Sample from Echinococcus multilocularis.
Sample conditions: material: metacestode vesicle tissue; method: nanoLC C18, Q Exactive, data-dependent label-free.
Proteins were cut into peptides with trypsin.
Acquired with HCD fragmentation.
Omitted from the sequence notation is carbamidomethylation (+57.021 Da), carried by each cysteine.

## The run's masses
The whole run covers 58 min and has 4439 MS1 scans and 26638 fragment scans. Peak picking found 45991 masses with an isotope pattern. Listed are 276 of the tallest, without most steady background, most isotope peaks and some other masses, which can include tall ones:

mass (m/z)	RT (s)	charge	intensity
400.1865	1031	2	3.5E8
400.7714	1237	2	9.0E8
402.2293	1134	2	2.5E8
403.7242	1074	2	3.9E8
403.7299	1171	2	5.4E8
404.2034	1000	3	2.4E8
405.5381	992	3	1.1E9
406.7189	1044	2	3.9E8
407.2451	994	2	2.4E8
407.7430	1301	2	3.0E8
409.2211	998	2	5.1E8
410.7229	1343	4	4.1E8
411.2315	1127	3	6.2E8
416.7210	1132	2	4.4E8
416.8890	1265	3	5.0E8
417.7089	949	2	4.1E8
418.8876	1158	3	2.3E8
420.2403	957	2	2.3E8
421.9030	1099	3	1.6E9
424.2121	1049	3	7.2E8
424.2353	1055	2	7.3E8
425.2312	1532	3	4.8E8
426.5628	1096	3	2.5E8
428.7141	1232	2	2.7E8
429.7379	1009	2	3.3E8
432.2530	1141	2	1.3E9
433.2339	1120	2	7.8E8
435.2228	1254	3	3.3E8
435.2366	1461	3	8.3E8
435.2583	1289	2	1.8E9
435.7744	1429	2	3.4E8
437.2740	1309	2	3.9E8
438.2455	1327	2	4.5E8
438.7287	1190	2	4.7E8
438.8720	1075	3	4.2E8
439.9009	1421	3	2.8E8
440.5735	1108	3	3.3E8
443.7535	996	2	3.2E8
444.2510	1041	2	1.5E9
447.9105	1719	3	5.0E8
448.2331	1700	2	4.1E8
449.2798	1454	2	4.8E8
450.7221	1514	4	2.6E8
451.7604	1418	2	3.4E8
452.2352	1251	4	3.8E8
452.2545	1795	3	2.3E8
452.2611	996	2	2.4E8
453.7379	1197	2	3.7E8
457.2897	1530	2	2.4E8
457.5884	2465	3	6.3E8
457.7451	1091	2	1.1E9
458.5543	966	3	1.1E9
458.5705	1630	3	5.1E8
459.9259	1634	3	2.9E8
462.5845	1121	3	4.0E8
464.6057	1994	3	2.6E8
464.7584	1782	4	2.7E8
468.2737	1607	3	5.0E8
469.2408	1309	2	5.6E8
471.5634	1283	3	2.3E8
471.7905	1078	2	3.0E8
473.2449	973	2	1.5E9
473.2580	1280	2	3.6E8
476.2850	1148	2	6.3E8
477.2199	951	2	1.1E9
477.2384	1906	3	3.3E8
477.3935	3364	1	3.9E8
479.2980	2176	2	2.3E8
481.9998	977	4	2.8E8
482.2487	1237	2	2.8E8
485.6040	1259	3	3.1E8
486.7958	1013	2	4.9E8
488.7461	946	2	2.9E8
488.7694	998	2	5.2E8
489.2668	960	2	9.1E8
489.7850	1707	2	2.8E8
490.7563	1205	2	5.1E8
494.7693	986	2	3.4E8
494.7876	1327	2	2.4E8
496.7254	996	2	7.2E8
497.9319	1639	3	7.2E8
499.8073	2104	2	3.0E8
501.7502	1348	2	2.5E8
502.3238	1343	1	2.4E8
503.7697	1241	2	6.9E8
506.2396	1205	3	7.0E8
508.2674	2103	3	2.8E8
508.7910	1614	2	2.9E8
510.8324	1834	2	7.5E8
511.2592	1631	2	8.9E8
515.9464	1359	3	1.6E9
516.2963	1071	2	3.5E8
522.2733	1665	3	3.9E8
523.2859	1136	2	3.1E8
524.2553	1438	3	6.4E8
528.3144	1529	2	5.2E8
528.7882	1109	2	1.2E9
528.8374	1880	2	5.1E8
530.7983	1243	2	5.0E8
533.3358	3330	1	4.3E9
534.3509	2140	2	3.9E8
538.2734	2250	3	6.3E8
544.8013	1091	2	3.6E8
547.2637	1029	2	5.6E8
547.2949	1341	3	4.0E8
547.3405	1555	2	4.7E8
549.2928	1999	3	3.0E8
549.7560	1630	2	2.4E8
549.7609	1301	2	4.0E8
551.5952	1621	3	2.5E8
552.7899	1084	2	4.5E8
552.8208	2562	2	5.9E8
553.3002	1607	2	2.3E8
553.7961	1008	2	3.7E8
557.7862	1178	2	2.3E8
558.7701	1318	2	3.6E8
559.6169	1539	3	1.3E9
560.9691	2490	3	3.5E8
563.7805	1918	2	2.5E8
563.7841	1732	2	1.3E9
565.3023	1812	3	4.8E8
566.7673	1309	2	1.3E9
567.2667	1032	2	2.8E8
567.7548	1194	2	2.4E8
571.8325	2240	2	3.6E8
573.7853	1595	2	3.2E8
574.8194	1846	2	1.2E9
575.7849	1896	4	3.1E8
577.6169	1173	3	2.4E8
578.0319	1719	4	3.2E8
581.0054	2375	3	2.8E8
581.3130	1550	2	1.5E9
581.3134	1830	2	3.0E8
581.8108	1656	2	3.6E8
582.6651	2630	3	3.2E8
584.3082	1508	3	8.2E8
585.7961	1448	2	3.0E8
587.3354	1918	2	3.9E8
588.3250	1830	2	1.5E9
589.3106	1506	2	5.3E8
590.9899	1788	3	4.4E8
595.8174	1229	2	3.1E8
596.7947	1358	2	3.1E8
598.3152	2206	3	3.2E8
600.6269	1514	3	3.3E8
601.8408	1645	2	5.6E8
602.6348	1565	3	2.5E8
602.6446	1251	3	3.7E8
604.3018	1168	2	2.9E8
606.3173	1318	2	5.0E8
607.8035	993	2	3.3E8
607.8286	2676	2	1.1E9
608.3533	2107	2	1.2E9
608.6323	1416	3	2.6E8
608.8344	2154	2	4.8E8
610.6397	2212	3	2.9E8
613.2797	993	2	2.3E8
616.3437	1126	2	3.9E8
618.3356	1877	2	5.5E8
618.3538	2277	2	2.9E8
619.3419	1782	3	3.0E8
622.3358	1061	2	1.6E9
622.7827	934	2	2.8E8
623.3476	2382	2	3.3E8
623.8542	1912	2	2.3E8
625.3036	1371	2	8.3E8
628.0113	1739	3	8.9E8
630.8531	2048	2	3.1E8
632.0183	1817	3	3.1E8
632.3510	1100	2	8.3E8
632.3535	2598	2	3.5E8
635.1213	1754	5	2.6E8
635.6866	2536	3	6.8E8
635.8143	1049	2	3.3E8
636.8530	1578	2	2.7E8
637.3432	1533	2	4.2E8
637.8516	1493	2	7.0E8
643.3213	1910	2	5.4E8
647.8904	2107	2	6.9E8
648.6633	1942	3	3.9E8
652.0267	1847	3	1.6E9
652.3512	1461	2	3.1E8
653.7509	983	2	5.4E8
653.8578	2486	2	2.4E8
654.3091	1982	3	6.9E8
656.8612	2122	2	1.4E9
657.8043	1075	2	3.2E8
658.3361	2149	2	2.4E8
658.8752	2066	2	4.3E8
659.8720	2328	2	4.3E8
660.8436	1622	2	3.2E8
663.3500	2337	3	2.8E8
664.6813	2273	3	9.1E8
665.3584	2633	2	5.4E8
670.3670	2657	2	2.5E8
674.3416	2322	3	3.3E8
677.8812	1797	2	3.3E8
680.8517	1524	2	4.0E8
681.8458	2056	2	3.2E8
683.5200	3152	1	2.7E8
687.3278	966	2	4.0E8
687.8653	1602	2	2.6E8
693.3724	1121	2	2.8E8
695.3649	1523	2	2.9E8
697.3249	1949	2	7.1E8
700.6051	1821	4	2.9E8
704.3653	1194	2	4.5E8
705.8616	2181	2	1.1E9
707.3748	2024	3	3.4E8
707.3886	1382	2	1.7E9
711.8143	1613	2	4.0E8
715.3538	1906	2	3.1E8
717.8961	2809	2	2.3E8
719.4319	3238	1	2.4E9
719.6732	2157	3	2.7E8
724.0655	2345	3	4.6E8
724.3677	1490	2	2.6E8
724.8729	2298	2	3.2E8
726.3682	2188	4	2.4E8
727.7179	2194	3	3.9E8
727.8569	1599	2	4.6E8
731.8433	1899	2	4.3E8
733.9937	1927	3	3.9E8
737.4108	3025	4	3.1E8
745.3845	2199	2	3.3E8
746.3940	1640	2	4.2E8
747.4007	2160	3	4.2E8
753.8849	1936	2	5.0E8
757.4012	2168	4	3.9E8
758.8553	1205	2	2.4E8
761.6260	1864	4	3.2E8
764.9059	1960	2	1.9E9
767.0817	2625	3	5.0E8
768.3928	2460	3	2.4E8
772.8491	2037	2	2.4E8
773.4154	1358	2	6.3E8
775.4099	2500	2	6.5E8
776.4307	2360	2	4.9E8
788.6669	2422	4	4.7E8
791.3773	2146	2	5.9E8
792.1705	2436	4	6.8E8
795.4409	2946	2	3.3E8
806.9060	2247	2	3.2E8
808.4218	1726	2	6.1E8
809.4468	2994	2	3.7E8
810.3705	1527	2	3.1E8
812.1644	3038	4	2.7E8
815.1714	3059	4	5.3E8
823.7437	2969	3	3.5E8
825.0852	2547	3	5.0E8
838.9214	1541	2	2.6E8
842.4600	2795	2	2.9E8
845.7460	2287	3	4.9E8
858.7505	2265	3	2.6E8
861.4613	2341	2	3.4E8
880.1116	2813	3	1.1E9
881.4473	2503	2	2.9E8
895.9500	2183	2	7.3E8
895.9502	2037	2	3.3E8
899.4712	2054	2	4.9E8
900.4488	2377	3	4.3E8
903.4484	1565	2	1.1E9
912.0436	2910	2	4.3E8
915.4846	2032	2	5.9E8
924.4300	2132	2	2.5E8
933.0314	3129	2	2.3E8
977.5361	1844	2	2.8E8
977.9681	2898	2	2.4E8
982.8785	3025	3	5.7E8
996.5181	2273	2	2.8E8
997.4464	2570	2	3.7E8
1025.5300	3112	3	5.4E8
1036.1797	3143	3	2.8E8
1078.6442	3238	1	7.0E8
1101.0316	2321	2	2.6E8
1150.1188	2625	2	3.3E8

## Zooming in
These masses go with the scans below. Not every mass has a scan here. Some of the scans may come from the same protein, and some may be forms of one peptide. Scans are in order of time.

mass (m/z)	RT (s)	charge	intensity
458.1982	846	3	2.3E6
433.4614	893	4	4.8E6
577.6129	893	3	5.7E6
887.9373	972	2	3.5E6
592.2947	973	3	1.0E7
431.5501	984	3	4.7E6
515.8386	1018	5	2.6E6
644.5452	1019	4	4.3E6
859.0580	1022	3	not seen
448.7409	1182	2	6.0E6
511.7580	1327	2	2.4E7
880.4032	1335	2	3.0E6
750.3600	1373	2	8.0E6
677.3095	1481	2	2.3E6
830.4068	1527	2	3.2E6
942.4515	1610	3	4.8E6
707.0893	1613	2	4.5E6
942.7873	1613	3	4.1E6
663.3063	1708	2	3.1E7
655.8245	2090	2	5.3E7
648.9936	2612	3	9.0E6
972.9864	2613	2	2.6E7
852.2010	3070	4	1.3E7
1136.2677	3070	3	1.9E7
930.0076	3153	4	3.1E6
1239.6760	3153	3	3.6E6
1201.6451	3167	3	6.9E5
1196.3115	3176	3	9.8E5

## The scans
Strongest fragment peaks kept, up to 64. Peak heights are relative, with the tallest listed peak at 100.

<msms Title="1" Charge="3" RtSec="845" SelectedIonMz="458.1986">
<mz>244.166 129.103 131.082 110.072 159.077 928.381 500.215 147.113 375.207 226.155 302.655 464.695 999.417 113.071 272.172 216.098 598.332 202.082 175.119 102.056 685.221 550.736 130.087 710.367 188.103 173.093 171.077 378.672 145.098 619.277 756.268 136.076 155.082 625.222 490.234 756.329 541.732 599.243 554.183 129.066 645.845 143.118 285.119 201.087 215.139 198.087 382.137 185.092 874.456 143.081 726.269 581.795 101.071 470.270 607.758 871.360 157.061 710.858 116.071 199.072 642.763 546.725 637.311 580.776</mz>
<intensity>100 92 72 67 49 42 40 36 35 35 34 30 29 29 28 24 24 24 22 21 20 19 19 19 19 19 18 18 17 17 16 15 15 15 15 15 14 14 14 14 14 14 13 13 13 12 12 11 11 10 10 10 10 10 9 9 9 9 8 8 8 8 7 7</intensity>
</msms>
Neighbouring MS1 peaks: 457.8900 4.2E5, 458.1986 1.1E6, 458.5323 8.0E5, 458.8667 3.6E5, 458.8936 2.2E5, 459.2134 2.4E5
Leading candidate: ASNTAGDHEDMPK (confidence 0.99)
Source protein: Pdz domain containing protein (EmuJ_000105600, A0A087VYL9)
Fragment assignments: 101.071 int AG-28, 102.056 E immonium, 110.072 H immonium, 129.066 int AG, 129.103 y1-18, 130.087 y1-17, 131.082 a2, 145.098 int TA-28, 147.113 y1, 155.082 int TA-18, 159.077 b2, 173.093 int TA, 188.103 y3(2+), 198.087 int NT-18, 202.082 int SN, 216.098 int NT, 226.155 y2-18, 244.166 y2, 375.207 y3, 378.672 y6(2+), 382.137 int DHE, 464.695 y8(2+), 490.234 y4, 500.215 y9(2+), 541.732 y10-18(2+), 550.736 y10(2+), 599.243 b7-18, 607.758 y11(2+), 619.277 y5, 642.763 y12-17(2+), 756.329 y6, 871.360 y7, 928.381 y8, 999.417 y9

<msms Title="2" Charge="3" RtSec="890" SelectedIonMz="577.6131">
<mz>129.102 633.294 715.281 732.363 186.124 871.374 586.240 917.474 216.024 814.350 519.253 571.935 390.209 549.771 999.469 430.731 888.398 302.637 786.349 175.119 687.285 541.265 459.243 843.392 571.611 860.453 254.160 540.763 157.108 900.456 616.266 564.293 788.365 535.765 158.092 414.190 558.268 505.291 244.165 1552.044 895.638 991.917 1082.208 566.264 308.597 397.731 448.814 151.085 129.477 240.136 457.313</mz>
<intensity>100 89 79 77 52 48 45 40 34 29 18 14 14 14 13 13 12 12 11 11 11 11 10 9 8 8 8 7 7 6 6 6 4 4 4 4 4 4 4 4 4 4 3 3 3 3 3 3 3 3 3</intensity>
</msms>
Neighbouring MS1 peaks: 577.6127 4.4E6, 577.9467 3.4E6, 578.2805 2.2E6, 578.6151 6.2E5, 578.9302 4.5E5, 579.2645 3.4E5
Leading candidate: RPCGDEVGKVNENTR (confidence 0.99)
Source protein: Pdz domain containing protein (EmuJ_000105600, A0A087VYL9)
Fragment assignments: 157.108 y1-18, 158.092 y1-17, 175.119 y1, 186.124 int GK, 254.160 b2, 390.209 y3, 414.190 b3, 430.731 y7(2+), 459.243 y8(2+), 519.253 y4, 540.763 b10-18(2+), 549.771 b10(2+), 564.293 y10-18(2+), 571.611 prec-18(3+), 571.935 prec-17(3+), 586.240 b5, 616.266 y5-17, 633.294 y5, 687.285 a6, 715.281 b6, 732.363 y6, 814.350 b7, 860.453 y7, 871.374 b8, 900.456 y8-17, 917.474 y8, 999.469 b9

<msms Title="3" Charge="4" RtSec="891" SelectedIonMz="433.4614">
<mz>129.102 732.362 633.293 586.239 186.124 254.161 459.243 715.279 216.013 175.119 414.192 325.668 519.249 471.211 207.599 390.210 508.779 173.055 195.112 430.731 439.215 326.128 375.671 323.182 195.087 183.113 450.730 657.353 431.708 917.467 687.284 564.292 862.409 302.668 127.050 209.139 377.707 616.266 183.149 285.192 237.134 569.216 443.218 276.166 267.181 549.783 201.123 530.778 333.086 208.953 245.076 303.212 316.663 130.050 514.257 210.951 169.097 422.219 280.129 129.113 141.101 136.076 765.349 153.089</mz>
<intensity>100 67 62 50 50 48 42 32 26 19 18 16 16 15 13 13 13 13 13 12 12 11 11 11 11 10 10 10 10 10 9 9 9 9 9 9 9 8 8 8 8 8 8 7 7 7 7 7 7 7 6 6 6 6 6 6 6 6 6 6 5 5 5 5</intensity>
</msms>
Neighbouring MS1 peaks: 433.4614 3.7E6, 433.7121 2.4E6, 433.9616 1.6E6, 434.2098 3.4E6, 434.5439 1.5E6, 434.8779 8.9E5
Same neutral mass as scan 2, in a different charge state and at about the same time. Shared peaks include scan 2's y1, y3, y4, y5, y6, y7(2+), y8 and y8(2+).
Leading candidate: RPCGDEVGKVNENTR (confidence 0.99)
Source protein: Pdz domain containing protein (EmuJ_000105600, A0A087VYL9)
Fragment assignments: 129.113 a1, 173.055 int GD, 175.119 y1, 186.124 int GK, 207.599 b3(2+), 237.134 b2-17, 245.076 int DE, 254.161 b2, 276.166 y2, 285.192 int VGK, 333.086 int CGD, 390.210 y3, 414.192 b3, 422.219 y7-17(2+), 430.731 y7(2+), 443.218 a4, 450.730 y8-17(2+), 459.243 y8(2+), 471.211 b4, 508.779 y9(2+), 519.249 y4, 564.292 y10-18(2+), 569.216 b5-17, 586.239 b5, 616.266 y5-17, 633.293 y5, 687.284 a6, 715.279 b6, 732.362 y6, 917.467 y8

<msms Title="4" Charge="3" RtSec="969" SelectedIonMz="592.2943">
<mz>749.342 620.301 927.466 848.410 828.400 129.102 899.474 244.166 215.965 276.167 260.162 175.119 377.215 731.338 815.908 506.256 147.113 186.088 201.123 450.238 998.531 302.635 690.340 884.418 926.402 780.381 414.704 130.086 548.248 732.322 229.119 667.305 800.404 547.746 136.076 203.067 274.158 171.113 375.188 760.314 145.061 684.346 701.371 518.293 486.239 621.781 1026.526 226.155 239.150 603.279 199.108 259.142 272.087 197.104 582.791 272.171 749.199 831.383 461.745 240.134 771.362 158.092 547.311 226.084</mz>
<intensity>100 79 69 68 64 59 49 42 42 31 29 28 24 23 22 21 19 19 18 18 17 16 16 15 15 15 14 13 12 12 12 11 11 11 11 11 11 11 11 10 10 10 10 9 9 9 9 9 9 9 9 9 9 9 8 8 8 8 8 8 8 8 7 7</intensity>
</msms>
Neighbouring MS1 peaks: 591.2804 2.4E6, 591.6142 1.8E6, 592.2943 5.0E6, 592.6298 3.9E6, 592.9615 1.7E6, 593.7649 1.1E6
Leading candidate: GSANRPTSGVVENETTR (confidence 0.99)
Source protein: Pdz domain containing protein (EmuJ_000105600, A0A087VYL9)
Fragment assignments: 145.061 b2, 158.092 y1-17, 171.113 int PT-28, 175.119 y1, 186.088 int AN, 199.108 int PT, 201.123 int VE-28, 229.119 int VE, 259.142 y2-17, 276.167 y2, 377.215 y3, 414.704 b9(2+), 486.239 b5, 506.256 y4, 603.279 y5-17, 620.301 y5, 684.346 b7, 731.338 y6-18, 732.322 y6-17, 749.342 y6, 800.404 a9, 815.908 y15(2+), 828.400 b9, 831.383 y7-17, 848.410 y7, 899.474 a10, 927.466 b10, 1026.526 b11

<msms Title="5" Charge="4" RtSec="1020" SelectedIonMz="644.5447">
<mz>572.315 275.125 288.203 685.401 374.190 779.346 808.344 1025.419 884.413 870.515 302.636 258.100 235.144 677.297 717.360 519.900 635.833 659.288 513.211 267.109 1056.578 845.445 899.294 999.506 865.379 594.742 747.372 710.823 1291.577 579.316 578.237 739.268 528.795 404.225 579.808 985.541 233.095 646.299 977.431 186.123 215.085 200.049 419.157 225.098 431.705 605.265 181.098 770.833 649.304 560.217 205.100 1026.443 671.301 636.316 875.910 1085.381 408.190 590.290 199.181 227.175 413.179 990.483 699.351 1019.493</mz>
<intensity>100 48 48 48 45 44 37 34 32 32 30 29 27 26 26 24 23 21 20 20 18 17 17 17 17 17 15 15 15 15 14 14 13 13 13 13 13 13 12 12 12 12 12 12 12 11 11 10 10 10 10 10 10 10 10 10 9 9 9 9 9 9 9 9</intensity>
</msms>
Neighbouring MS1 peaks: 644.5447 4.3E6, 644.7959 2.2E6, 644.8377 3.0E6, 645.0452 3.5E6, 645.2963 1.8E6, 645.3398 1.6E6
Leading candidate: HHSESVMPLHETNVDDSRNNEK (confidence 0.90)
Source protein: Pdz domain containing protein (EmuJ_000105600, A0A087VYL9)
Fragment assignments: 275.125 b2, 374.190 y6(2+), 431.705 y7(2+), 519.900 y13(3+), 560.217 b5-18, 578.237 b5, 646.299 y11(2+), 649.304 a6, 659.288 b6-18, 677.297 b6, 710.823 y12(2+), 747.372 y6, 770.833 y13-17(2+), 779.346 y13(2+), 808.344 b7, 875.910 y15-17(2+), 884.413 y15(2+), 977.431 y8, 990.483 y17-18(2+), 1291.577 y11

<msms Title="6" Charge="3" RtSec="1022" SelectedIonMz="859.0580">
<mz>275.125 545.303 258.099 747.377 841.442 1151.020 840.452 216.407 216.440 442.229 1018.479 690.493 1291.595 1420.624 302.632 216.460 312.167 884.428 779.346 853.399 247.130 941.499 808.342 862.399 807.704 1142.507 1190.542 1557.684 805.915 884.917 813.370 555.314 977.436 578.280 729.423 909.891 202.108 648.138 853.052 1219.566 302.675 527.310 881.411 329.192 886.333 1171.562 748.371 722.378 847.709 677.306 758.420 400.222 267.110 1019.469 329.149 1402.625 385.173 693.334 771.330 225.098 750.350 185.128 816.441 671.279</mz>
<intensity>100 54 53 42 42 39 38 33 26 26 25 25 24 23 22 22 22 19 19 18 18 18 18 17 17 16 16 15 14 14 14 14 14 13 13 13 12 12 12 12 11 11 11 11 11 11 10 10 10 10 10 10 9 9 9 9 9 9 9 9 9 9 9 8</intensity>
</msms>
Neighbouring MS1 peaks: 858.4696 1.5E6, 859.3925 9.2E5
Same neutral mass as scan 5, at another charge and at about the same time. The peaks in common include scan 5's b2, b6, b7, y6, y8, y11, y13(2+) and y15(2+).
Leading candidate: HHSESVMPLHETNVDDSRNNEK (confidence 0.99)
Source protein: Pdz domain containing protein (EmuJ_000105600, A0A087VYL9)
Fragment assignments: 225.098 int HS, 247.130 a2, 267.110 int HE, 275.125 b2, 329.149 int NVD, 578.280 b10(2+), 677.306 b6, 747.377 y6, 750.350 b13(2+), 779.346 y13(2+), 808.342 b7, 813.370 y21(3+), 853.052 prec-18(3+), 853.399 prec-17(3+), 862.399 y7, 884.428 y15(2+), 977.436 y8, 1018.479 b9, 1142.507 y20-17(2+), 1151.020 y20(2+), 1190.542 y10, 1219.566 y21(2+), 1291.595 y11, 1402.625 y12-18, 1420.624 y12, 1557.684 y13

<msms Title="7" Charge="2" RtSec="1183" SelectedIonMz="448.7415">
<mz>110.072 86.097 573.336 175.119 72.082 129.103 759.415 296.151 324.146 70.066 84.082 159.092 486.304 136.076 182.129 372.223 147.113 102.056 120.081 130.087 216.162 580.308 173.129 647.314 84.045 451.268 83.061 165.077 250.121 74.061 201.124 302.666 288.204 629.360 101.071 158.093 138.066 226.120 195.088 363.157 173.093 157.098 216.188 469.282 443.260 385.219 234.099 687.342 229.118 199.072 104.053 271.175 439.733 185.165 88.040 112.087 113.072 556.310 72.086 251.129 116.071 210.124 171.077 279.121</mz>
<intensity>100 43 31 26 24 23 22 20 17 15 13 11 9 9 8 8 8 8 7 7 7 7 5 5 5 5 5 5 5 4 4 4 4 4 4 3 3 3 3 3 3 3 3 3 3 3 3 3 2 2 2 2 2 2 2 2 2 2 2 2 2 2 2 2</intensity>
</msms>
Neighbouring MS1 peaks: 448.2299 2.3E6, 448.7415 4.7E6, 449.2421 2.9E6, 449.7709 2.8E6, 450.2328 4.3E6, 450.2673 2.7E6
Leading candidate: HWSPTLR (confidence 0.99)
Source protein: Expressed conserved protein (EmuJ_000696700, A0A068Y889)
Fragment assignments: 70.066 P immonium, 74.061 T immonium, 86.097 L/I immonium, 110.072 H immonium, 112.087 R-17 immonium, 158.093 y1-17, 159.092 W immonium, 175.119 y1, 271.175 y2-17, 288.204 y2, 296.151 a2, 324.146 b2, 372.223 y3-17, 439.733 prec-18(2+), 469.282 y4-17, 486.304 y4, 556.310 y5-17, 573.336 y5, 759.415 y6

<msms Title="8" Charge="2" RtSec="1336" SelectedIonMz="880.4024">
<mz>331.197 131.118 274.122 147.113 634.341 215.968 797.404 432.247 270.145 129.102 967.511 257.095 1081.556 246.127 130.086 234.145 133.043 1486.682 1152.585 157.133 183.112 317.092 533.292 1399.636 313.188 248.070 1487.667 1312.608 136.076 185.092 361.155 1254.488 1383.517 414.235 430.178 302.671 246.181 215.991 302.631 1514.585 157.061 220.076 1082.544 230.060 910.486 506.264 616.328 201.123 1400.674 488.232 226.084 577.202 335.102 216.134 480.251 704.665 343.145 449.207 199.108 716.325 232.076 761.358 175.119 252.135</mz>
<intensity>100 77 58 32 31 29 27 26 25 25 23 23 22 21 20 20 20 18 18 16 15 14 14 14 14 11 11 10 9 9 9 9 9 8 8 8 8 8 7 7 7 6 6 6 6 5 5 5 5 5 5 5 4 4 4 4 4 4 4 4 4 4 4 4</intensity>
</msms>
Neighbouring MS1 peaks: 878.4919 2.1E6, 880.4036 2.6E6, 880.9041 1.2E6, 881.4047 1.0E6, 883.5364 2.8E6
Leading candidate: LCSSCANGLYTTTPSK (confidence 0.99)
Source protein: Expressed conserved protein (EmuJ_000696700, A0A068Y889)
Fragment assignments: 129.102 y1-18, 130.086 y1-17, 133.043 C(cam) immonium, 136.076 Y immonium, 147.113 y1, 185.092 int PS, 199.108 int TP, 216.134 y2-18, 220.076 int CS-28, 230.060 int CS-18, 232.076 int CA, 234.145 y2, 246.127 a2, 248.070 int CS, 274.122 b2, 313.188 y3-18, 317.092 int CSS-18, 331.197 y3, 335.102 int CSS, 343.145 b3-18, 361.155 b3, 414.235 y4-18, 430.178 b4-18, 432.247 y4, 533.292 y5, 616.328 y6-18, 634.341 y6, 797.404 y7, 910.486 y8, 967.511 y9, 1081.556 y10, 1152.585 y11, 1312.608 y12, 1399.636 y13, 1486.682 y14

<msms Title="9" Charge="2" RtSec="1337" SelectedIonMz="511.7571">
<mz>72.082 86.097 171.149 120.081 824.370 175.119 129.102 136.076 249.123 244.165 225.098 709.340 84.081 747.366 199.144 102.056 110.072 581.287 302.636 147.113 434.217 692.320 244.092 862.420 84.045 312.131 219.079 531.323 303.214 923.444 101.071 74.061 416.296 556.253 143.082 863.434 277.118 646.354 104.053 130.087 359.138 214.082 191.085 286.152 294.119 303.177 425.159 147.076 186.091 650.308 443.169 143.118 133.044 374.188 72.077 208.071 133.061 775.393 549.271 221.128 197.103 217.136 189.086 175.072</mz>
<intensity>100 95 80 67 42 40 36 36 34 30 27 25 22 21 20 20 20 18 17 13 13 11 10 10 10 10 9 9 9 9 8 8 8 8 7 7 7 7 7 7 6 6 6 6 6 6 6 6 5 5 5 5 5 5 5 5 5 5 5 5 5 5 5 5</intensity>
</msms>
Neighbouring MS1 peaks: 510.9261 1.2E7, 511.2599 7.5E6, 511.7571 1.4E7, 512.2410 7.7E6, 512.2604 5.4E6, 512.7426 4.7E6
Leading candidate: VVDQFMQR (confidence 0.99)
Source protein: Ubiquitin carboxyl-terminal hydrolase (EmuJ_001029600, A0A068YDF7)
Fragment assignments: 72.082 V immonium, 84.045 Q-17 immonium, 101.071 Q immonium, 104.053 M immonium, 120.081 F immonium, 171.149 a2, 175.119 y1, 199.144 b2, 244.092 int DQ, 286.152 y2-17, 303.177 y2, 434.217 y3, 581.287 y4, 692.320 y5-17, 709.340 y5, 824.370 y6, 923.444 y7

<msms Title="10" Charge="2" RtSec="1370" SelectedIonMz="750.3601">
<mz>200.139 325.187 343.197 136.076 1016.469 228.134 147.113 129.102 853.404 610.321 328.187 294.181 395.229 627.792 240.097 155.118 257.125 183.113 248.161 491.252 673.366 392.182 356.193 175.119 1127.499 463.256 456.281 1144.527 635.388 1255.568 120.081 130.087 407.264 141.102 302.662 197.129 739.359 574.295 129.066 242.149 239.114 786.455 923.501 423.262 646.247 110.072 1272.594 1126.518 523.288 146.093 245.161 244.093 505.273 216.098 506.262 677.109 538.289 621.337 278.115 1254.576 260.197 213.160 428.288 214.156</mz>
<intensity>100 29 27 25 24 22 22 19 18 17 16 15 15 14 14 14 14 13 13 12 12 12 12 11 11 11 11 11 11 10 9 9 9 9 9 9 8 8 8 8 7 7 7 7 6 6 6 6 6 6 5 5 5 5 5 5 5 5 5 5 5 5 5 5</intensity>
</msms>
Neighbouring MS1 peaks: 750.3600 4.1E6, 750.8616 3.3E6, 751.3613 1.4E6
Leading candidate: NIQQYNESQFTK (confidence 0.99)
Source protein: Expressed conserved protein (EmuJ_000696700, A0A068Y889)
Fragment assignments: 120.081 F immonium, 129.102 y1-18, 130.087 y1-17, 136.076 Y immonium, 147.113 y1, 200.139 a2, 214.156 int IQ-28, 216.098 int SQ, 228.134 b2, 242.149 int IQ, 244.093 int NE, 248.161 y2, 257.125 int QQ, 278.115 int YN, 356.193 b3, 395.229 y3, 505.273 y4-18, 506.262 y4-17, 523.288 y4, 610.321 y5, 627.792 y10-18(2+), 739.359 y6, 853.404 y7, 1016.469 y8, 1126.518 y9-18, 1127.499 y9-17, 1144.527 y9, 1254.576 y10-18, 1255.568 y10-17, 1272.594 y10
Another precursor seems to contribute: LDYGQHIVSGTPGR [z=2] - 175.119 y1, 392.182 b3, 574.295 y6, 673.366 y7, 923.501 y9

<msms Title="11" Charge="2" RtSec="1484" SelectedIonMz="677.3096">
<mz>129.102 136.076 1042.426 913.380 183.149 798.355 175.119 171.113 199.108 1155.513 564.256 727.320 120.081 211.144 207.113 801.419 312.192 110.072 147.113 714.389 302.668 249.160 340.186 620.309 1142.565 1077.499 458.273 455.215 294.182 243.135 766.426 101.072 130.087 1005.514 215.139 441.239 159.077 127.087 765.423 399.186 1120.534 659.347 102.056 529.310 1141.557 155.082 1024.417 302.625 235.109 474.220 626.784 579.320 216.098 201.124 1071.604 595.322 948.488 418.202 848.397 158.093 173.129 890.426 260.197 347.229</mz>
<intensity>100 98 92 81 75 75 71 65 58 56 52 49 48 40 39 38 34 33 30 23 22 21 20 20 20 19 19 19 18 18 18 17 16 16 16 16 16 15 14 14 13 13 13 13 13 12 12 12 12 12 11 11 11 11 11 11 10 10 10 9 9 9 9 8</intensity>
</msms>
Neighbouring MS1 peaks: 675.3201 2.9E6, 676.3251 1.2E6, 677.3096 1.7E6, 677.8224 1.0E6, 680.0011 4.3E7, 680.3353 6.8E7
Leading candidate: TPLEDAYGNSMR (confidence 0.99)
Source protein: Expressed conserved protein (EmuJ_000696700, A0A068Y889)
Fragment assignments: 102.056 E immonium, 136.076 Y immonium, 158.093 y1-17, 171.113 a2, 175.119 y1, 183.149 int PL-28, 199.108 b2, 211.144 int PL, 215.139 int LE-28, 243.135 int LE, 294.182 b3-18, 312.192 b3, 340.186 int PLE, 441.239 b4, 455.215 int PLED, 564.256 y5, 626.784 y11(2+), 727.320 y6, 798.355 y7, 913.380 y8, 1024.417 y9-18, 1042.426 y9, 1155.513 y10
Another precursor seems to contribute: AYDGFSGQAPSVR [z=2] - 235.109 b2, 458.273 y4, 529.310 y5, 714.389 y7, 801.419 y8, 948.488 y9, 1005.514 y10, 1120.534 y11

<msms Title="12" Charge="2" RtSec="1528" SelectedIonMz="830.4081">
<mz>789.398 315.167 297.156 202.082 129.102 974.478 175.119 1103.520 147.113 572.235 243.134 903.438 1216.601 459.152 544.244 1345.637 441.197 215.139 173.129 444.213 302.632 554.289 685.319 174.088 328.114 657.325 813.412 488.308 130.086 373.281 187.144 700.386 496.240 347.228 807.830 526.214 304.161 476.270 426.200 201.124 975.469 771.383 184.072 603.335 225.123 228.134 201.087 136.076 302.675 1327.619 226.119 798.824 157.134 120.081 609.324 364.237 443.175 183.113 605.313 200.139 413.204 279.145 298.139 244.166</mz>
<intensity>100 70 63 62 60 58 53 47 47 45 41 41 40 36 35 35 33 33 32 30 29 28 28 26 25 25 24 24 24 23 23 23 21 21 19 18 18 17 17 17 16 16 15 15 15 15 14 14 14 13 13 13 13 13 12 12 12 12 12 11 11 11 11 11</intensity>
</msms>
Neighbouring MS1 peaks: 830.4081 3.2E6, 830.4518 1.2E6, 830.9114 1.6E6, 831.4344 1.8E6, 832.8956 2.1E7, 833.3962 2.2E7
Leading candidate: NSIELEANPSEETVK (confidence 0.99)
Source protein: Expressed conserved protein (EmuJ_000696700, A0A068Y889)
Fragment assignments: 129.102 y1-18, 130.086 y1-17, 147.113 y1, 173.129 int SI-28, 174.088 a2, 183.113 int SI-18, 184.072 b2-18, 201.087 int EA, 201.124 int SI, 202.082 b2, 215.139 int IE-28, 225.123 int IE-18, 243.134 int IE, 297.156 b3-18, 298.139 b3-17, 315.167 b3, 347.228 y3, 426.200 b4-18, 443.175 int PSEE, 444.213 b4, 476.270 y4, 605.313 y5, 771.383 y7-18, 789.398 y7, 903.438 y8, 974.478 y9, 1103.520 y10, 1216.601 y11, 1345.637 y12

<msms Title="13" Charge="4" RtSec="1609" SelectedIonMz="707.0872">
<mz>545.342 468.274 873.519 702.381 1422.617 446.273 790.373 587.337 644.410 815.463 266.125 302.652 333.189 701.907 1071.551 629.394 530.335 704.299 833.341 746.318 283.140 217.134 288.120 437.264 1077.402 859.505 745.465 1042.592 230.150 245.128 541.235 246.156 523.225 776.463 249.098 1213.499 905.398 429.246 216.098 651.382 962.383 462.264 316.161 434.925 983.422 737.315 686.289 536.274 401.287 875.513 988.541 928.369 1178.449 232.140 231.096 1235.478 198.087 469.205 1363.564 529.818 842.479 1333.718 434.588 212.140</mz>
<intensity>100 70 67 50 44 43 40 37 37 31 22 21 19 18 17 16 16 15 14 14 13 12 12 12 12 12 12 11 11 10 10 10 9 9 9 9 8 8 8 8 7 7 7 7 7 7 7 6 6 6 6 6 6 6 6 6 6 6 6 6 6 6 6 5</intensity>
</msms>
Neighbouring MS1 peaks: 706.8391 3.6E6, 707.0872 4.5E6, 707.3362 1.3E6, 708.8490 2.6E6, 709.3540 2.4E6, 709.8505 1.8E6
Leading candidate: HQSTSYEEDTGKQPFTENTVVITGR as its M+1 isotope (confidence 0.90)
Source protein: Expressed conserved protein (EmuJ_000696700, A0A068Y889)
Fragment assignments: 232.140 y2, 249.098 b2-17, 266.125 b2, 316.161 y3-17, 333.189 y3, 429.246 y4-17, 446.273 y4, 523.225 b5-18, 541.235 b5, 545.342 y5, 644.410 y6, 686.289 b6-18, 704.299 b6, 737.315 b13-18(2+), 745.465 y7, 746.318 b13(2+), 833.341 b7, 842.479 y8-17, 859.505 y8, 962.383 b8, 983.422 b17(2+), 988.541 y9, 1077.402 b9, 1178.449 b10, 1235.478 b11, 1333.718 y12, 1363.564 b12

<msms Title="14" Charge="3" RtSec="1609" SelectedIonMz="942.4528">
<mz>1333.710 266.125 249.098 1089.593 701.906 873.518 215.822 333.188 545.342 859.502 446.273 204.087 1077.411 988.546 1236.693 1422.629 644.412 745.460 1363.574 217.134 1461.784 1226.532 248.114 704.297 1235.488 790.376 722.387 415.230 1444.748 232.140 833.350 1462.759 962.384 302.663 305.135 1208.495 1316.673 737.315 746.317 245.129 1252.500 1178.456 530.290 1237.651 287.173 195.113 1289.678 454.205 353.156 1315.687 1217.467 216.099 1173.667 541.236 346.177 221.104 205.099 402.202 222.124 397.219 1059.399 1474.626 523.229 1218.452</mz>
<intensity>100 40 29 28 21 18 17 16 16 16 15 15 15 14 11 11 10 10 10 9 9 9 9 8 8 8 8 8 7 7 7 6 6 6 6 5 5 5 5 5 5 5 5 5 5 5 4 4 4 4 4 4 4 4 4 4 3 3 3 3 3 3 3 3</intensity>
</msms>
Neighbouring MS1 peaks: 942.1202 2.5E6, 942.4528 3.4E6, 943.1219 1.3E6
Leading candidate: HQSTSYEEDTGKQPFTENTVVITGR as its M+1 isotope (confidence 0.99)
Source protein: Expressed conserved protein (EmuJ_000696700, A0A068Y889)
Fragment assignments: 216.099 int QS, 217.134 int PF-28, 232.140 y2, 245.129 int PF, 248.114 b2-18, 249.098 b2-17, 266.125 b2, 287.173 int TGK, 333.188 y3, 346.177 int PFT, 353.156 b3, 415.230 int TGKQ, 446.273 y4, 454.205 b4, 523.229 b5-18, 541.236 b5, 545.342 y5, 644.412 y6, 704.297 b6, 722.387 y13-18(2+), 737.315 b13-18(2+), 745.460 y7, 746.317 b13(2+), 833.350 b7, 859.502 y8, 962.384 b8, 988.546 y9, 1059.399 b9-18, 1077.411 b9, 1089.593 y10, 1178.456 b10, 1217.467 b11-18, 1218.452 b11-17, 1235.488 b11, 1315.687 y12-18, 1316.673 y12-17, 1333.710 y12, 1363.574 b12, 1444.748 y13-17, 1461.784 y13, 1474.626 b13-17

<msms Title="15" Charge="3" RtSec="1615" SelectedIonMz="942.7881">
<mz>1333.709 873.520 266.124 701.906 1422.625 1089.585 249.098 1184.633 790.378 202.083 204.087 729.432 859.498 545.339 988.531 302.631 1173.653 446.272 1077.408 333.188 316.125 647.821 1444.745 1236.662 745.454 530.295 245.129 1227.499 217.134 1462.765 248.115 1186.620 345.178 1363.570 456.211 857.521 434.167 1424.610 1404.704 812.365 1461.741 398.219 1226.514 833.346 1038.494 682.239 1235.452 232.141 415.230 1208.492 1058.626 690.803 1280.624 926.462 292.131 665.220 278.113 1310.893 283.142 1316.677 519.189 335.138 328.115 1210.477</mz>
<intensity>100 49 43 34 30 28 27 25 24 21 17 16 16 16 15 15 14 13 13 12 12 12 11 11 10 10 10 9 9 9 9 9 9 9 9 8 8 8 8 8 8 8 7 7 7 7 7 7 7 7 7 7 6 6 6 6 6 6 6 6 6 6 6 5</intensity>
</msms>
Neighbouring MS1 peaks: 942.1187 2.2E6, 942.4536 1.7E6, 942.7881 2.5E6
Leading candidate: HQSTSYEEDTGKQPFTENTVVITGR as its M+2 isotope (confidence 0.98)
Source protein: Expressed conserved protein (EmuJ_000696700, A0A068Y889)
Fragment assignments: 217.134 int PF-28, 232.141 y2, 245.129 int PF, 248.115 b2-18, 249.098 b2-17, 266.124 b2, 333.188 y3, 415.230 int TGKQ, 446.272 y4, 545.339 y5, 745.454 y7, 833.346 b7, 859.498 y8, 988.531 y9, 1077.408 b9, 1089.585 y10, 1236.662 y11, 1316.677 y12-17, 1333.709 y12, 1363.570 b12, 1444.745 y13-17

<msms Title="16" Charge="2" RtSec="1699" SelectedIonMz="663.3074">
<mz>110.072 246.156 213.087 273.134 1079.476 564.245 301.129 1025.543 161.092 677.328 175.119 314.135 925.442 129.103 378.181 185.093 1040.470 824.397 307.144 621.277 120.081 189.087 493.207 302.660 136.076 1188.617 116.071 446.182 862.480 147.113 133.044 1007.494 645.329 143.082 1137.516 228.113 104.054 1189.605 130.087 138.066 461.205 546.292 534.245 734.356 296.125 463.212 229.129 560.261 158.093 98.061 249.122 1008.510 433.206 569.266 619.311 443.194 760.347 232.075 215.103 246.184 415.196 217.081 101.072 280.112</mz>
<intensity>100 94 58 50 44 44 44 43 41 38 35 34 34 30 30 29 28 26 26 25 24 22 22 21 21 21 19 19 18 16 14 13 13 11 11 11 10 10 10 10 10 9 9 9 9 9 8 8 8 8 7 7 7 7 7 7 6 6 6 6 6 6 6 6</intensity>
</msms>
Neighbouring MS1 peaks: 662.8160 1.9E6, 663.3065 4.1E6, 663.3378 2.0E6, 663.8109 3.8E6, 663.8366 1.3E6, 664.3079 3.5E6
Leading candidate: TSPDTFLADACK (confidence 0.99)
Source protein: Ubiquitin carboxyl-terminal hydrolase (EmuJ_001029600, A0A068YDF7)
Fragment assignments: 120.081 F immonium, 129.103 y1-18, 130.087 y1-17, 133.044 C(cam) immonium, 147.113 y1, 161.092 a2, 189.087 b2, 296.125 int PDT-18, 307.144 y2, 314.135 int PDT, 378.181 y3, 461.205 int PDTF, 493.207 y4, 560.261 y10-18(2+), 564.245 y5, 569.266 y10(2+), 677.328 y6, 824.397 y7, 925.442 y8, 1040.470 y9, 1137.516 y10

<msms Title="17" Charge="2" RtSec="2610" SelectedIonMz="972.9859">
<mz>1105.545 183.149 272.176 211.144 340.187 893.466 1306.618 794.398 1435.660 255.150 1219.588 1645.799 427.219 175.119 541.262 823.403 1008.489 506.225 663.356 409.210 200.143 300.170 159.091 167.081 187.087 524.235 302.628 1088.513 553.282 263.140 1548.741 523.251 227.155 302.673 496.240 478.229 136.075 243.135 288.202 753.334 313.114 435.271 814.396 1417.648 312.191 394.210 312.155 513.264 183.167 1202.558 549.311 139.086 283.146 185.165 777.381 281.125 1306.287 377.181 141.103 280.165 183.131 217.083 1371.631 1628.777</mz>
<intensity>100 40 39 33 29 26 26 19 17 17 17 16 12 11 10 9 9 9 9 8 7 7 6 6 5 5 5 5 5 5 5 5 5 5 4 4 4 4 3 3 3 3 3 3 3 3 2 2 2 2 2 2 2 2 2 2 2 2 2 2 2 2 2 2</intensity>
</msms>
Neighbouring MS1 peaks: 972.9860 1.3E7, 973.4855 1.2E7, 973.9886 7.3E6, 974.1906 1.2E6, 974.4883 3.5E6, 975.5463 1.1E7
Leading candidate: WIPLESNPDVMNNFIR (confidence 0.99)
Source protein: Ubiquitin carboxyl-terminal hydrolase (EmuJ_001029600, A0A068YDF7)
Fragment assignments: 159.091 W immonium, 175.119 y1, 183.149 int IP-28, 211.144 int IP, 217.083 int ES, 243.135 int LE, 272.176 a2, 288.202 y2, 300.170 b2, 312.155 int PDV, 340.187 int PLE, 427.219 int PLES, 435.271 y3, 496.240 y8-17(2+), 541.262 int PLESN, 549.311 y4, 553.282 y9(2+), 663.356 y5, 794.398 y6, 814.396 y14-18(2+), 823.403 y14(2+), 893.466 y7, 1008.489 y8, 1088.513 y9-17, 1105.545 y9, 1202.558 y10-17, 1219.588 y10, 1306.618 y11, 1417.648 y12-18, 1435.660 y12, 1548.741 y13, 1628.777 y14-17, 1645.799 y14

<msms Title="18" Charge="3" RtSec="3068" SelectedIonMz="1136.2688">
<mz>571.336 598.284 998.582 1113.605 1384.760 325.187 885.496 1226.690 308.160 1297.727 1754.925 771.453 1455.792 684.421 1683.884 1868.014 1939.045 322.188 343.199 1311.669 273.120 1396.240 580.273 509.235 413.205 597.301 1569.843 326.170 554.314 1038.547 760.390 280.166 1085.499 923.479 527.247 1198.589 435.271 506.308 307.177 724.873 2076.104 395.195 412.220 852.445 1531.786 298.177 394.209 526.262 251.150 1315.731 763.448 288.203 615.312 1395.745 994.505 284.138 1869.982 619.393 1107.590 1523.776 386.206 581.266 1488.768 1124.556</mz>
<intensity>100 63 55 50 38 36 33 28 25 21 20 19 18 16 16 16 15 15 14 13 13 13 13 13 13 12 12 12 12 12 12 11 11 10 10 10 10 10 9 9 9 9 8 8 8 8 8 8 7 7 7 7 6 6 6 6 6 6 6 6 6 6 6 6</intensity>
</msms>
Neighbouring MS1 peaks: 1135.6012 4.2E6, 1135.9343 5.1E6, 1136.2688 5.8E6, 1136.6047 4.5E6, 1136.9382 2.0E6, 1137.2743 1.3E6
Leading candidate: QTISNACGTVAILHALANNASALDLNSLPWLR as its M+2 isotope (confidence 0.99)
Source protein: Ubiquitin carboxyl-terminal hydrolase (EmuJ_001029600, A0A068YDF7)
Fragment assignments: 251.150 int LH, 273.120 int SNA, 280.166 int SLP-18, 284.138 int PW, 288.203 y2, 298.177 int SLP, 322.188 int LHA, 325.187 b3-18, 326.170 b3-17, 343.199 b3, 386.206 int ISNA, 412.220 b4-18, 413.205 b4-17, 435.271 int AILH, 526.262 b5-18, 527.247 b5-17, 554.314 y4-17, 571.336 y4, 597.301 b6-18, 598.284 b6-17, 615.312 b6, 684.421 y5, 724.873 b14-18(2+), 760.390 b15-18(2+), 771.453 y6, 852.445 b17-18(2+), 885.496 y7, 998.582 y8, 1038.547 y19(2+), 1085.499 b11-18, 1113.605 y9, 1198.589 b12-18, 1226.690 y10, 1297.727 y11, 1311.669 b13-18, 1315.731 y25(2+), 1384.760 y12, 1395.745 y26(2+), 1396.240 y26(2+) 13C, 1455.792 y13, 1531.786 y29(2+), 1569.843 y14, 1683.884 y15, 1754.925 y16, 1868.014 y17, 1939.045 y18, 2076.104 y19

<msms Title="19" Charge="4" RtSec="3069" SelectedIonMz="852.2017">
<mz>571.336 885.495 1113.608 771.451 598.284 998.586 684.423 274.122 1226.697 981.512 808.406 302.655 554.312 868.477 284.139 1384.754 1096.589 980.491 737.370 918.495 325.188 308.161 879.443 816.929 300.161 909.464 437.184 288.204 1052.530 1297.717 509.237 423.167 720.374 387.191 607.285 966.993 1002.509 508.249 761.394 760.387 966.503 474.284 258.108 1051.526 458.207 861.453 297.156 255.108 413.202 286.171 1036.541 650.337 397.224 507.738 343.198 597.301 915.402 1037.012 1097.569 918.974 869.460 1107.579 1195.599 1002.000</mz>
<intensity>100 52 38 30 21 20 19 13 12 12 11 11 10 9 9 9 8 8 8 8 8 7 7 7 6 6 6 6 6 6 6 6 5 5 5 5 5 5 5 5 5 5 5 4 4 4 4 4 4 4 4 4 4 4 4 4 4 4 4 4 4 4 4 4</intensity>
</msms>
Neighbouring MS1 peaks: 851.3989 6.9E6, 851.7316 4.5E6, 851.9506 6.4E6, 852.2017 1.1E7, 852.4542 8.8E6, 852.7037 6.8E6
Leading candidate: QTISNACGTVAILHALANNASALDLNSLPWLR as its M+1 isotope (confidence 0.85)
Source protein: Ubiquitin carboxyl-terminal hydrolase (EmuJ_001029600, A0A068YDF7)
Fragment assignments: 284.139 int PW, 286.171 y4(2+), 288.204 y2, 325.188 b3-18, 343.198 b3, 397.224 int LPW, 413.202 b4-17, 474.284 y3, 554.312 y4-17, 571.336 y4, 597.301 b6-18, 598.284 b6-17, 684.423 y5, 760.387 b15-18(2+), 771.451 y6, 816.929 b16-18(2+), 861.453 b17(2+), 868.477 y7-17, 869.460 y16-17(2+), 885.495 y7, 909.464 b18-18(2+), 915.402 b9-18, 966.503 b19-18(2+), 966.993 b19-17(2+), 998.586 y8, 1002.000 b20-18(2+), 1002.509 b20-17(2+), 1096.589 y9-17, 1113.608 y9, 1195.599 b24-17(2+), 1226.697 y10, 1297.717 y11, 1384.754 y12

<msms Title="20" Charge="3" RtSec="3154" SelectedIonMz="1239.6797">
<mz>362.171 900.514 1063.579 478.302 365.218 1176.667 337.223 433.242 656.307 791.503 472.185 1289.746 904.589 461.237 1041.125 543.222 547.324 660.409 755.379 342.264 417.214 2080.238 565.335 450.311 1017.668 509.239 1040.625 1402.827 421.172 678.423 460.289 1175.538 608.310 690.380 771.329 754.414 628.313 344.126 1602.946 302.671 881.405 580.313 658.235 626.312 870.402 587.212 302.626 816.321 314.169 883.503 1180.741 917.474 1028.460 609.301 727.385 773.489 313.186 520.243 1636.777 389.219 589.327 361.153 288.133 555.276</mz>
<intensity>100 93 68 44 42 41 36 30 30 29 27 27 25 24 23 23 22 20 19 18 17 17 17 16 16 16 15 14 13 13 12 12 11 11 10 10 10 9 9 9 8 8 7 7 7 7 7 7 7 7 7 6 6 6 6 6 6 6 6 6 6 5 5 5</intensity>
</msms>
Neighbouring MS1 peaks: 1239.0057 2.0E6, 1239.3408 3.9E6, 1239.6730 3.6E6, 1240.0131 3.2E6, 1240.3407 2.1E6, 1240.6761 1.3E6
Leading candidate: FVDVFGTDPDMQALVPGPILSLLLLYPLTENAKK as its M+2 isotope (confidence 0.90)
Source protein: Ubiquitin carboxyl-terminal hydrolase (EmuJ_001029600, A0A068YDF7)
Fragment assignments: 313.186 int QAL, 314.169 int VDV, 344.126 int PDM, 362.171 b3, 365.218 int PGPI, 421.172 int FGTD, 433.242 a4, 460.289 y4, 461.237 b4, 472.185 int PDMQ, 478.302 int PGPIL, 543.222 int PDMQA, 555.276 int PLTEN, 565.335 int PGPILS, 580.313 a5, 589.327 y5, 608.310 b5, 626.312 int PLTENA, 656.307 int PDMQAL, 690.380 y6, 881.405 b8, 900.514 y8, 1040.625 y19(2+), 1041.125 y19(2+) 13C, 1063.579 y9, 1176.667 y10, 1289.746 y11, 1402.827 y12, 1602.946 y14, 2080.238 y19

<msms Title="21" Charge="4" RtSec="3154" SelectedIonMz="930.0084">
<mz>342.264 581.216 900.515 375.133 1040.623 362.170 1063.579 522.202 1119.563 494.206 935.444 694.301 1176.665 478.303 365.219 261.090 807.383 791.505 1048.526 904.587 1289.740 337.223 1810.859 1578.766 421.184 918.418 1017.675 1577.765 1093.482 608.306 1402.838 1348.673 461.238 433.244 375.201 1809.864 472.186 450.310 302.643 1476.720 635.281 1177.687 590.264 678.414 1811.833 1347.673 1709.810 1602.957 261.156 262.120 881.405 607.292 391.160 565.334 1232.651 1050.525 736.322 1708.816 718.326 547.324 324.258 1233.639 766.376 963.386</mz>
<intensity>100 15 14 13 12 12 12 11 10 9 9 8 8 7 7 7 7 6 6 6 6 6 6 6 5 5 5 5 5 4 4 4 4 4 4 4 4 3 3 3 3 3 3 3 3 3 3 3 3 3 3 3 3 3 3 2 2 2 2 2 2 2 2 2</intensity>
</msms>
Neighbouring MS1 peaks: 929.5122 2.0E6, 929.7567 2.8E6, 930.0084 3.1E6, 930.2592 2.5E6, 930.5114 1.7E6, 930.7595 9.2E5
Leading candidate: FVDVFGTDPDMQALVPGPILSLLLLYPLTENAKK as its M+2 isotope (confidence 0.90)
Source protein: Ubiquitin carboxyl-terminal hydrolase (EmuJ_001029600, A0A068YDF7)
Fragment assignments: 362.170 b3, 365.219 int PGPI, 375.133 int DMQ, 433.244 a4, 461.238 b4, 472.186 int PDMQ, 478.303 int PGPIL, 565.334 int PGPILS, 608.306 b5, 766.376 b7, 881.405 b8, 900.515 y8, 1040.623 y19(2+), 1063.579 y9, 1093.482 b10, 1176.665 y10, 1289.740 y11, 1402.838 y12, 1602.957 y14

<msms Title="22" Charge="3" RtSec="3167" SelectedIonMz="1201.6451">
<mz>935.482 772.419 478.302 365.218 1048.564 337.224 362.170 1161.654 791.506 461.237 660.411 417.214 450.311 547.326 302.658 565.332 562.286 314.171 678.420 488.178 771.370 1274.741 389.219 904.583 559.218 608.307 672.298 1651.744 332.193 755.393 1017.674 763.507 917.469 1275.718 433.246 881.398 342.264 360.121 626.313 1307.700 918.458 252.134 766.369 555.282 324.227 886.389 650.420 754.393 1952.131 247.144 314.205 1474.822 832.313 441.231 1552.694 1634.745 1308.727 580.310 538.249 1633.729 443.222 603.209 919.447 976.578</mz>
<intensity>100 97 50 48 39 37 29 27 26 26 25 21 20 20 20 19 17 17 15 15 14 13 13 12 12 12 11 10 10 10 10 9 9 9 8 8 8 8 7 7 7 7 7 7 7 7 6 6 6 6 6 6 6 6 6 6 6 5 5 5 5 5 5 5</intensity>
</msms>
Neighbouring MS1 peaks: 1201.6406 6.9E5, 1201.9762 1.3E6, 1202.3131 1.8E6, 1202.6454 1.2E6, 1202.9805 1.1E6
Leading candidate: FVDVFGTDPDM[Oxidation]QALVPGPILSLLLLYPLTENAK (confidence 0.90)
Source protein: Ubiquitin carboxyl-terminal hydrolase (EmuJ_001029600, A0A068YDF7)
Fragment assignments: 247.144 b2, 252.134 int PGP, 314.171 int VDV, 314.205 int ILS, 324.227 int PIL, 332.193 y3, 360.121 int PDM[Oxidation], 362.170 b3, 365.218 int PGPI, 433.246 a4, 441.231 int PLTE, 443.222 b4-18, 461.237 b4, 478.302 int PGPIL, 488.178 int PDM[Oxidation]Q, 559.218 int PDM[Oxidation]QA, 562.286 y5, 565.332 int PGPILS, 580.310 a5, 608.307 b5, 626.313 int PLTENA, 672.298 int PDM[Oxidation]QAL, 755.393 y7-17, 766.369 b7, 772.419 y7, 881.398 b8, 917.469 y8-18, 918.458 y8-17, 935.482 y8, 976.578 y18(2+), 1048.564 y9, 1161.654 y10, 1274.741 y11, 1552.694 b14, 1633.729 b15-18, 1634.745 b15-17, 1651.744 b15, 1952.131 y18

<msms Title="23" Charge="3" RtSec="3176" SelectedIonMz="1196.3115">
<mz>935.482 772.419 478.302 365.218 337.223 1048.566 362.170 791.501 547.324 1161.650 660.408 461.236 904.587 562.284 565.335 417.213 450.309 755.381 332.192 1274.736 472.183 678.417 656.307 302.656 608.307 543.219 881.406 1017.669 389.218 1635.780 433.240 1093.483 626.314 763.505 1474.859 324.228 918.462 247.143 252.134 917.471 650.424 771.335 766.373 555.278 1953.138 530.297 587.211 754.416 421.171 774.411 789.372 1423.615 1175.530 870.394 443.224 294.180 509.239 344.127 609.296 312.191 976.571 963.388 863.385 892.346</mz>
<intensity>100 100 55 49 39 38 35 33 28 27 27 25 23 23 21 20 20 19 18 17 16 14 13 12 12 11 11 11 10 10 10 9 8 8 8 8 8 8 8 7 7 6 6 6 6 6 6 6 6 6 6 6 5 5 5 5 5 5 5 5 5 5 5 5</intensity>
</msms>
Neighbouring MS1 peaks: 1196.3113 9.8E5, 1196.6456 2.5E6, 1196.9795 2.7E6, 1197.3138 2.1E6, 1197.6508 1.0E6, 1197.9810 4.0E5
Against scan 22, the neutral mass is about 16.00 Da lighter. Shared peaks include that scan's y3, y5, y7, y8, y9, y10, y11 and y18(2+).
Leading candidate: FVDVFGTDPDMQALVPGPILSLLLLYPLTENAK (confidence 0.99)
Source protein: Ubiquitin carboxyl-terminal hydrolase (EmuJ_001029600, A0A068YDF7)
Fragment assignments: 247.143 b2, 252.134 int PGP, 294.180 int PLT-18, 312.191 int PLT, 324.228 int PIL, 332.192 y3, 344.127 int PDM, 362.170 b3, 365.218 int PGPI, 421.171 int FGTD, 443.224 b4-18, 461.236 b4, 472.183 int PDMQ, 478.302 int PGPIL, 543.219 int PDMQA, 555.278 int PLTEN, 562.284 y5, 565.335 int PGPILS, 608.307 b5, 626.314 int PLTENA, 656.307 int PDMQAL, 754.416 y7-18, 766.373 b7, 772.419 y7, 863.385 b8-18, 881.406 b8, 917.471 y8-18, 918.462 y8-17, 935.482 y8, 976.571 y18(2+), 1048.566 y9, 1093.483 b10, 1161.650 y10, 1274.736 y11, 1423.615 b13, 1474.859 y13, 1635.780 b15

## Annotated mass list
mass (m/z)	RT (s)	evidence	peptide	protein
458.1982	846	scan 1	ASNTAGDHEDMPK	Pdz domain containing protein (A0A087VYL9)
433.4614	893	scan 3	RPCGDEVGKVNENTR	Pdz domain containing protein (A0A087VYL9)
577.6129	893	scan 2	RPCGDEVGKVNENTR	Pdz domain containing protein (A0A087VYL9)
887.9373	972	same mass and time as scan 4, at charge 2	GSANRPTSGVVENETTR	Pdz domain containing protein (A0A087VYL9)
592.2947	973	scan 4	GSANRPTSGVVENETTR	Pdz domain containing protein (A0A087VYL9)
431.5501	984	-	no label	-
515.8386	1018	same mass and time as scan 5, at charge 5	HHSESVMPLHETNVDDSRNNEK	Pdz domain containing protein (A0A087VYL9)
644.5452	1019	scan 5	HHSESVMPLHETNVDDSRNNEK	Pdz domain containing protein (A0A087VYL9)
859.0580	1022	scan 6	HHSESVMPLHETNVDDSRNNEK	Pdz domain containing protein (A0A087VYL9)
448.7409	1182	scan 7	HWSPTLR	Expressed conserved protein (A0A068Y889)
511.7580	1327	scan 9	VVDQFMQR	Ubiquitin carboxyl-terminal hydrolase (A0A068YDF7)
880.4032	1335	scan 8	LCSSCANGLYTTTPSK	Expressed conserved protein (A0A068Y889)
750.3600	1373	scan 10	NIQQYNESQFTK	Expressed conserved protein (A0A068Y889)
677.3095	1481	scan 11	TPLEDAYGNSMR	Expressed conserved protein (A0A068Y889)
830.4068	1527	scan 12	NSIELEANPSEETVK	Expressed conserved protein (A0A068Y889)
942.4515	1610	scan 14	HQSTSYEEDTGKQPFTENTVVITGR as its M+1 isotope	Expressed conserved protein (A0A068Y889)
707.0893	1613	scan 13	HQSTSYEEDTGKQPFTENTVVITGR as its M+1 isotope	Expressed conserved protein (A0A068Y889)
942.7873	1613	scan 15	HQSTSYEEDTGKQPFTENTVVITGR as its M+2 isotope	Expressed conserved protein (A0A068Y889)
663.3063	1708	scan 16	TSPDTFLADACK	Ubiquitin carboxyl-terminal hydrolase (A0A068YDF7)
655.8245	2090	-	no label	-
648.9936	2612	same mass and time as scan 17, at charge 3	WIPLESNPDVMNNFIR	Ubiquitin carboxyl-terminal hydrolase (A0A068YDF7)
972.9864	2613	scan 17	WIPLESNPDVMNNFIR	Ubiquitin carboxyl-terminal hydrolase (A0A068YDF7)
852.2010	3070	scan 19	QTISNACGTVAILHALANNASALDLNSLPWLR as its M+1 isotope	Ubiquitin carboxyl-terminal hydrolase (A0A068YDF7)
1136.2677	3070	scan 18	QTISNACGTVAILHALANNASALDLNSLPWLR as its M+2 isotope	Ubiquitin carboxyl-terminal hydrolase (A0A068YDF7)
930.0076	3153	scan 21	FVDVFGTDPDMQALVPGPILSLLLLYPLTENAKK as its M+2 isotope	Ubiquitin carboxyl-terminal hydrolase (A0A068YDF7)
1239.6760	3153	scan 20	FVDVFGTDPDMQALVPGPILSLLLLYPLTENAKK as its M+2 isotope	Ubiquitin carboxyl-terminal hydrolase (A0A068YDF7)
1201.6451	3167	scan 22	FVDVFGTDPDM[Oxidation]QALVPGPILSLLLLYPLTENAK	Ubiquitin carboxyl-terminal hydrolase (A0A068YDF7)
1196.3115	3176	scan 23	FVDVFGTDPDMQALVPGPILSLLLLYPLTENAK	Ubiquitin carboxyl-terminal hydrolase (A0A068YDF7)

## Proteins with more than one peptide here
- Scans 1, 2, 3, 4, 5 and 6: 4 peptides of Pdz domain containing protein (EmuJ_000105600, A0A087VYL9). These scans cover residues 85-99, 105-117, 156-177 and 196-212 of its 310 residues.
- Scans 7, 8, 10, 11, 12, 13, 14 and 15: 6 peptides of Expressed conserved protein (EmuJ_000696700, A0A068Y889). These scans cover residues 13-24, 37-52, 216-222, 252-263, 267-291 and 375-389 of its 497 residues.
- Scans 9, 16, 17, 18, 19, 20, 21, 22 and 23: 6 peptides of Ubiquitin carboxyl-terminal hydrolase (EmuJ_001029600, A0A068YDF7). These scans cover residues 3-18, 28-61, 78-109 and 185-204 of its 221 residues.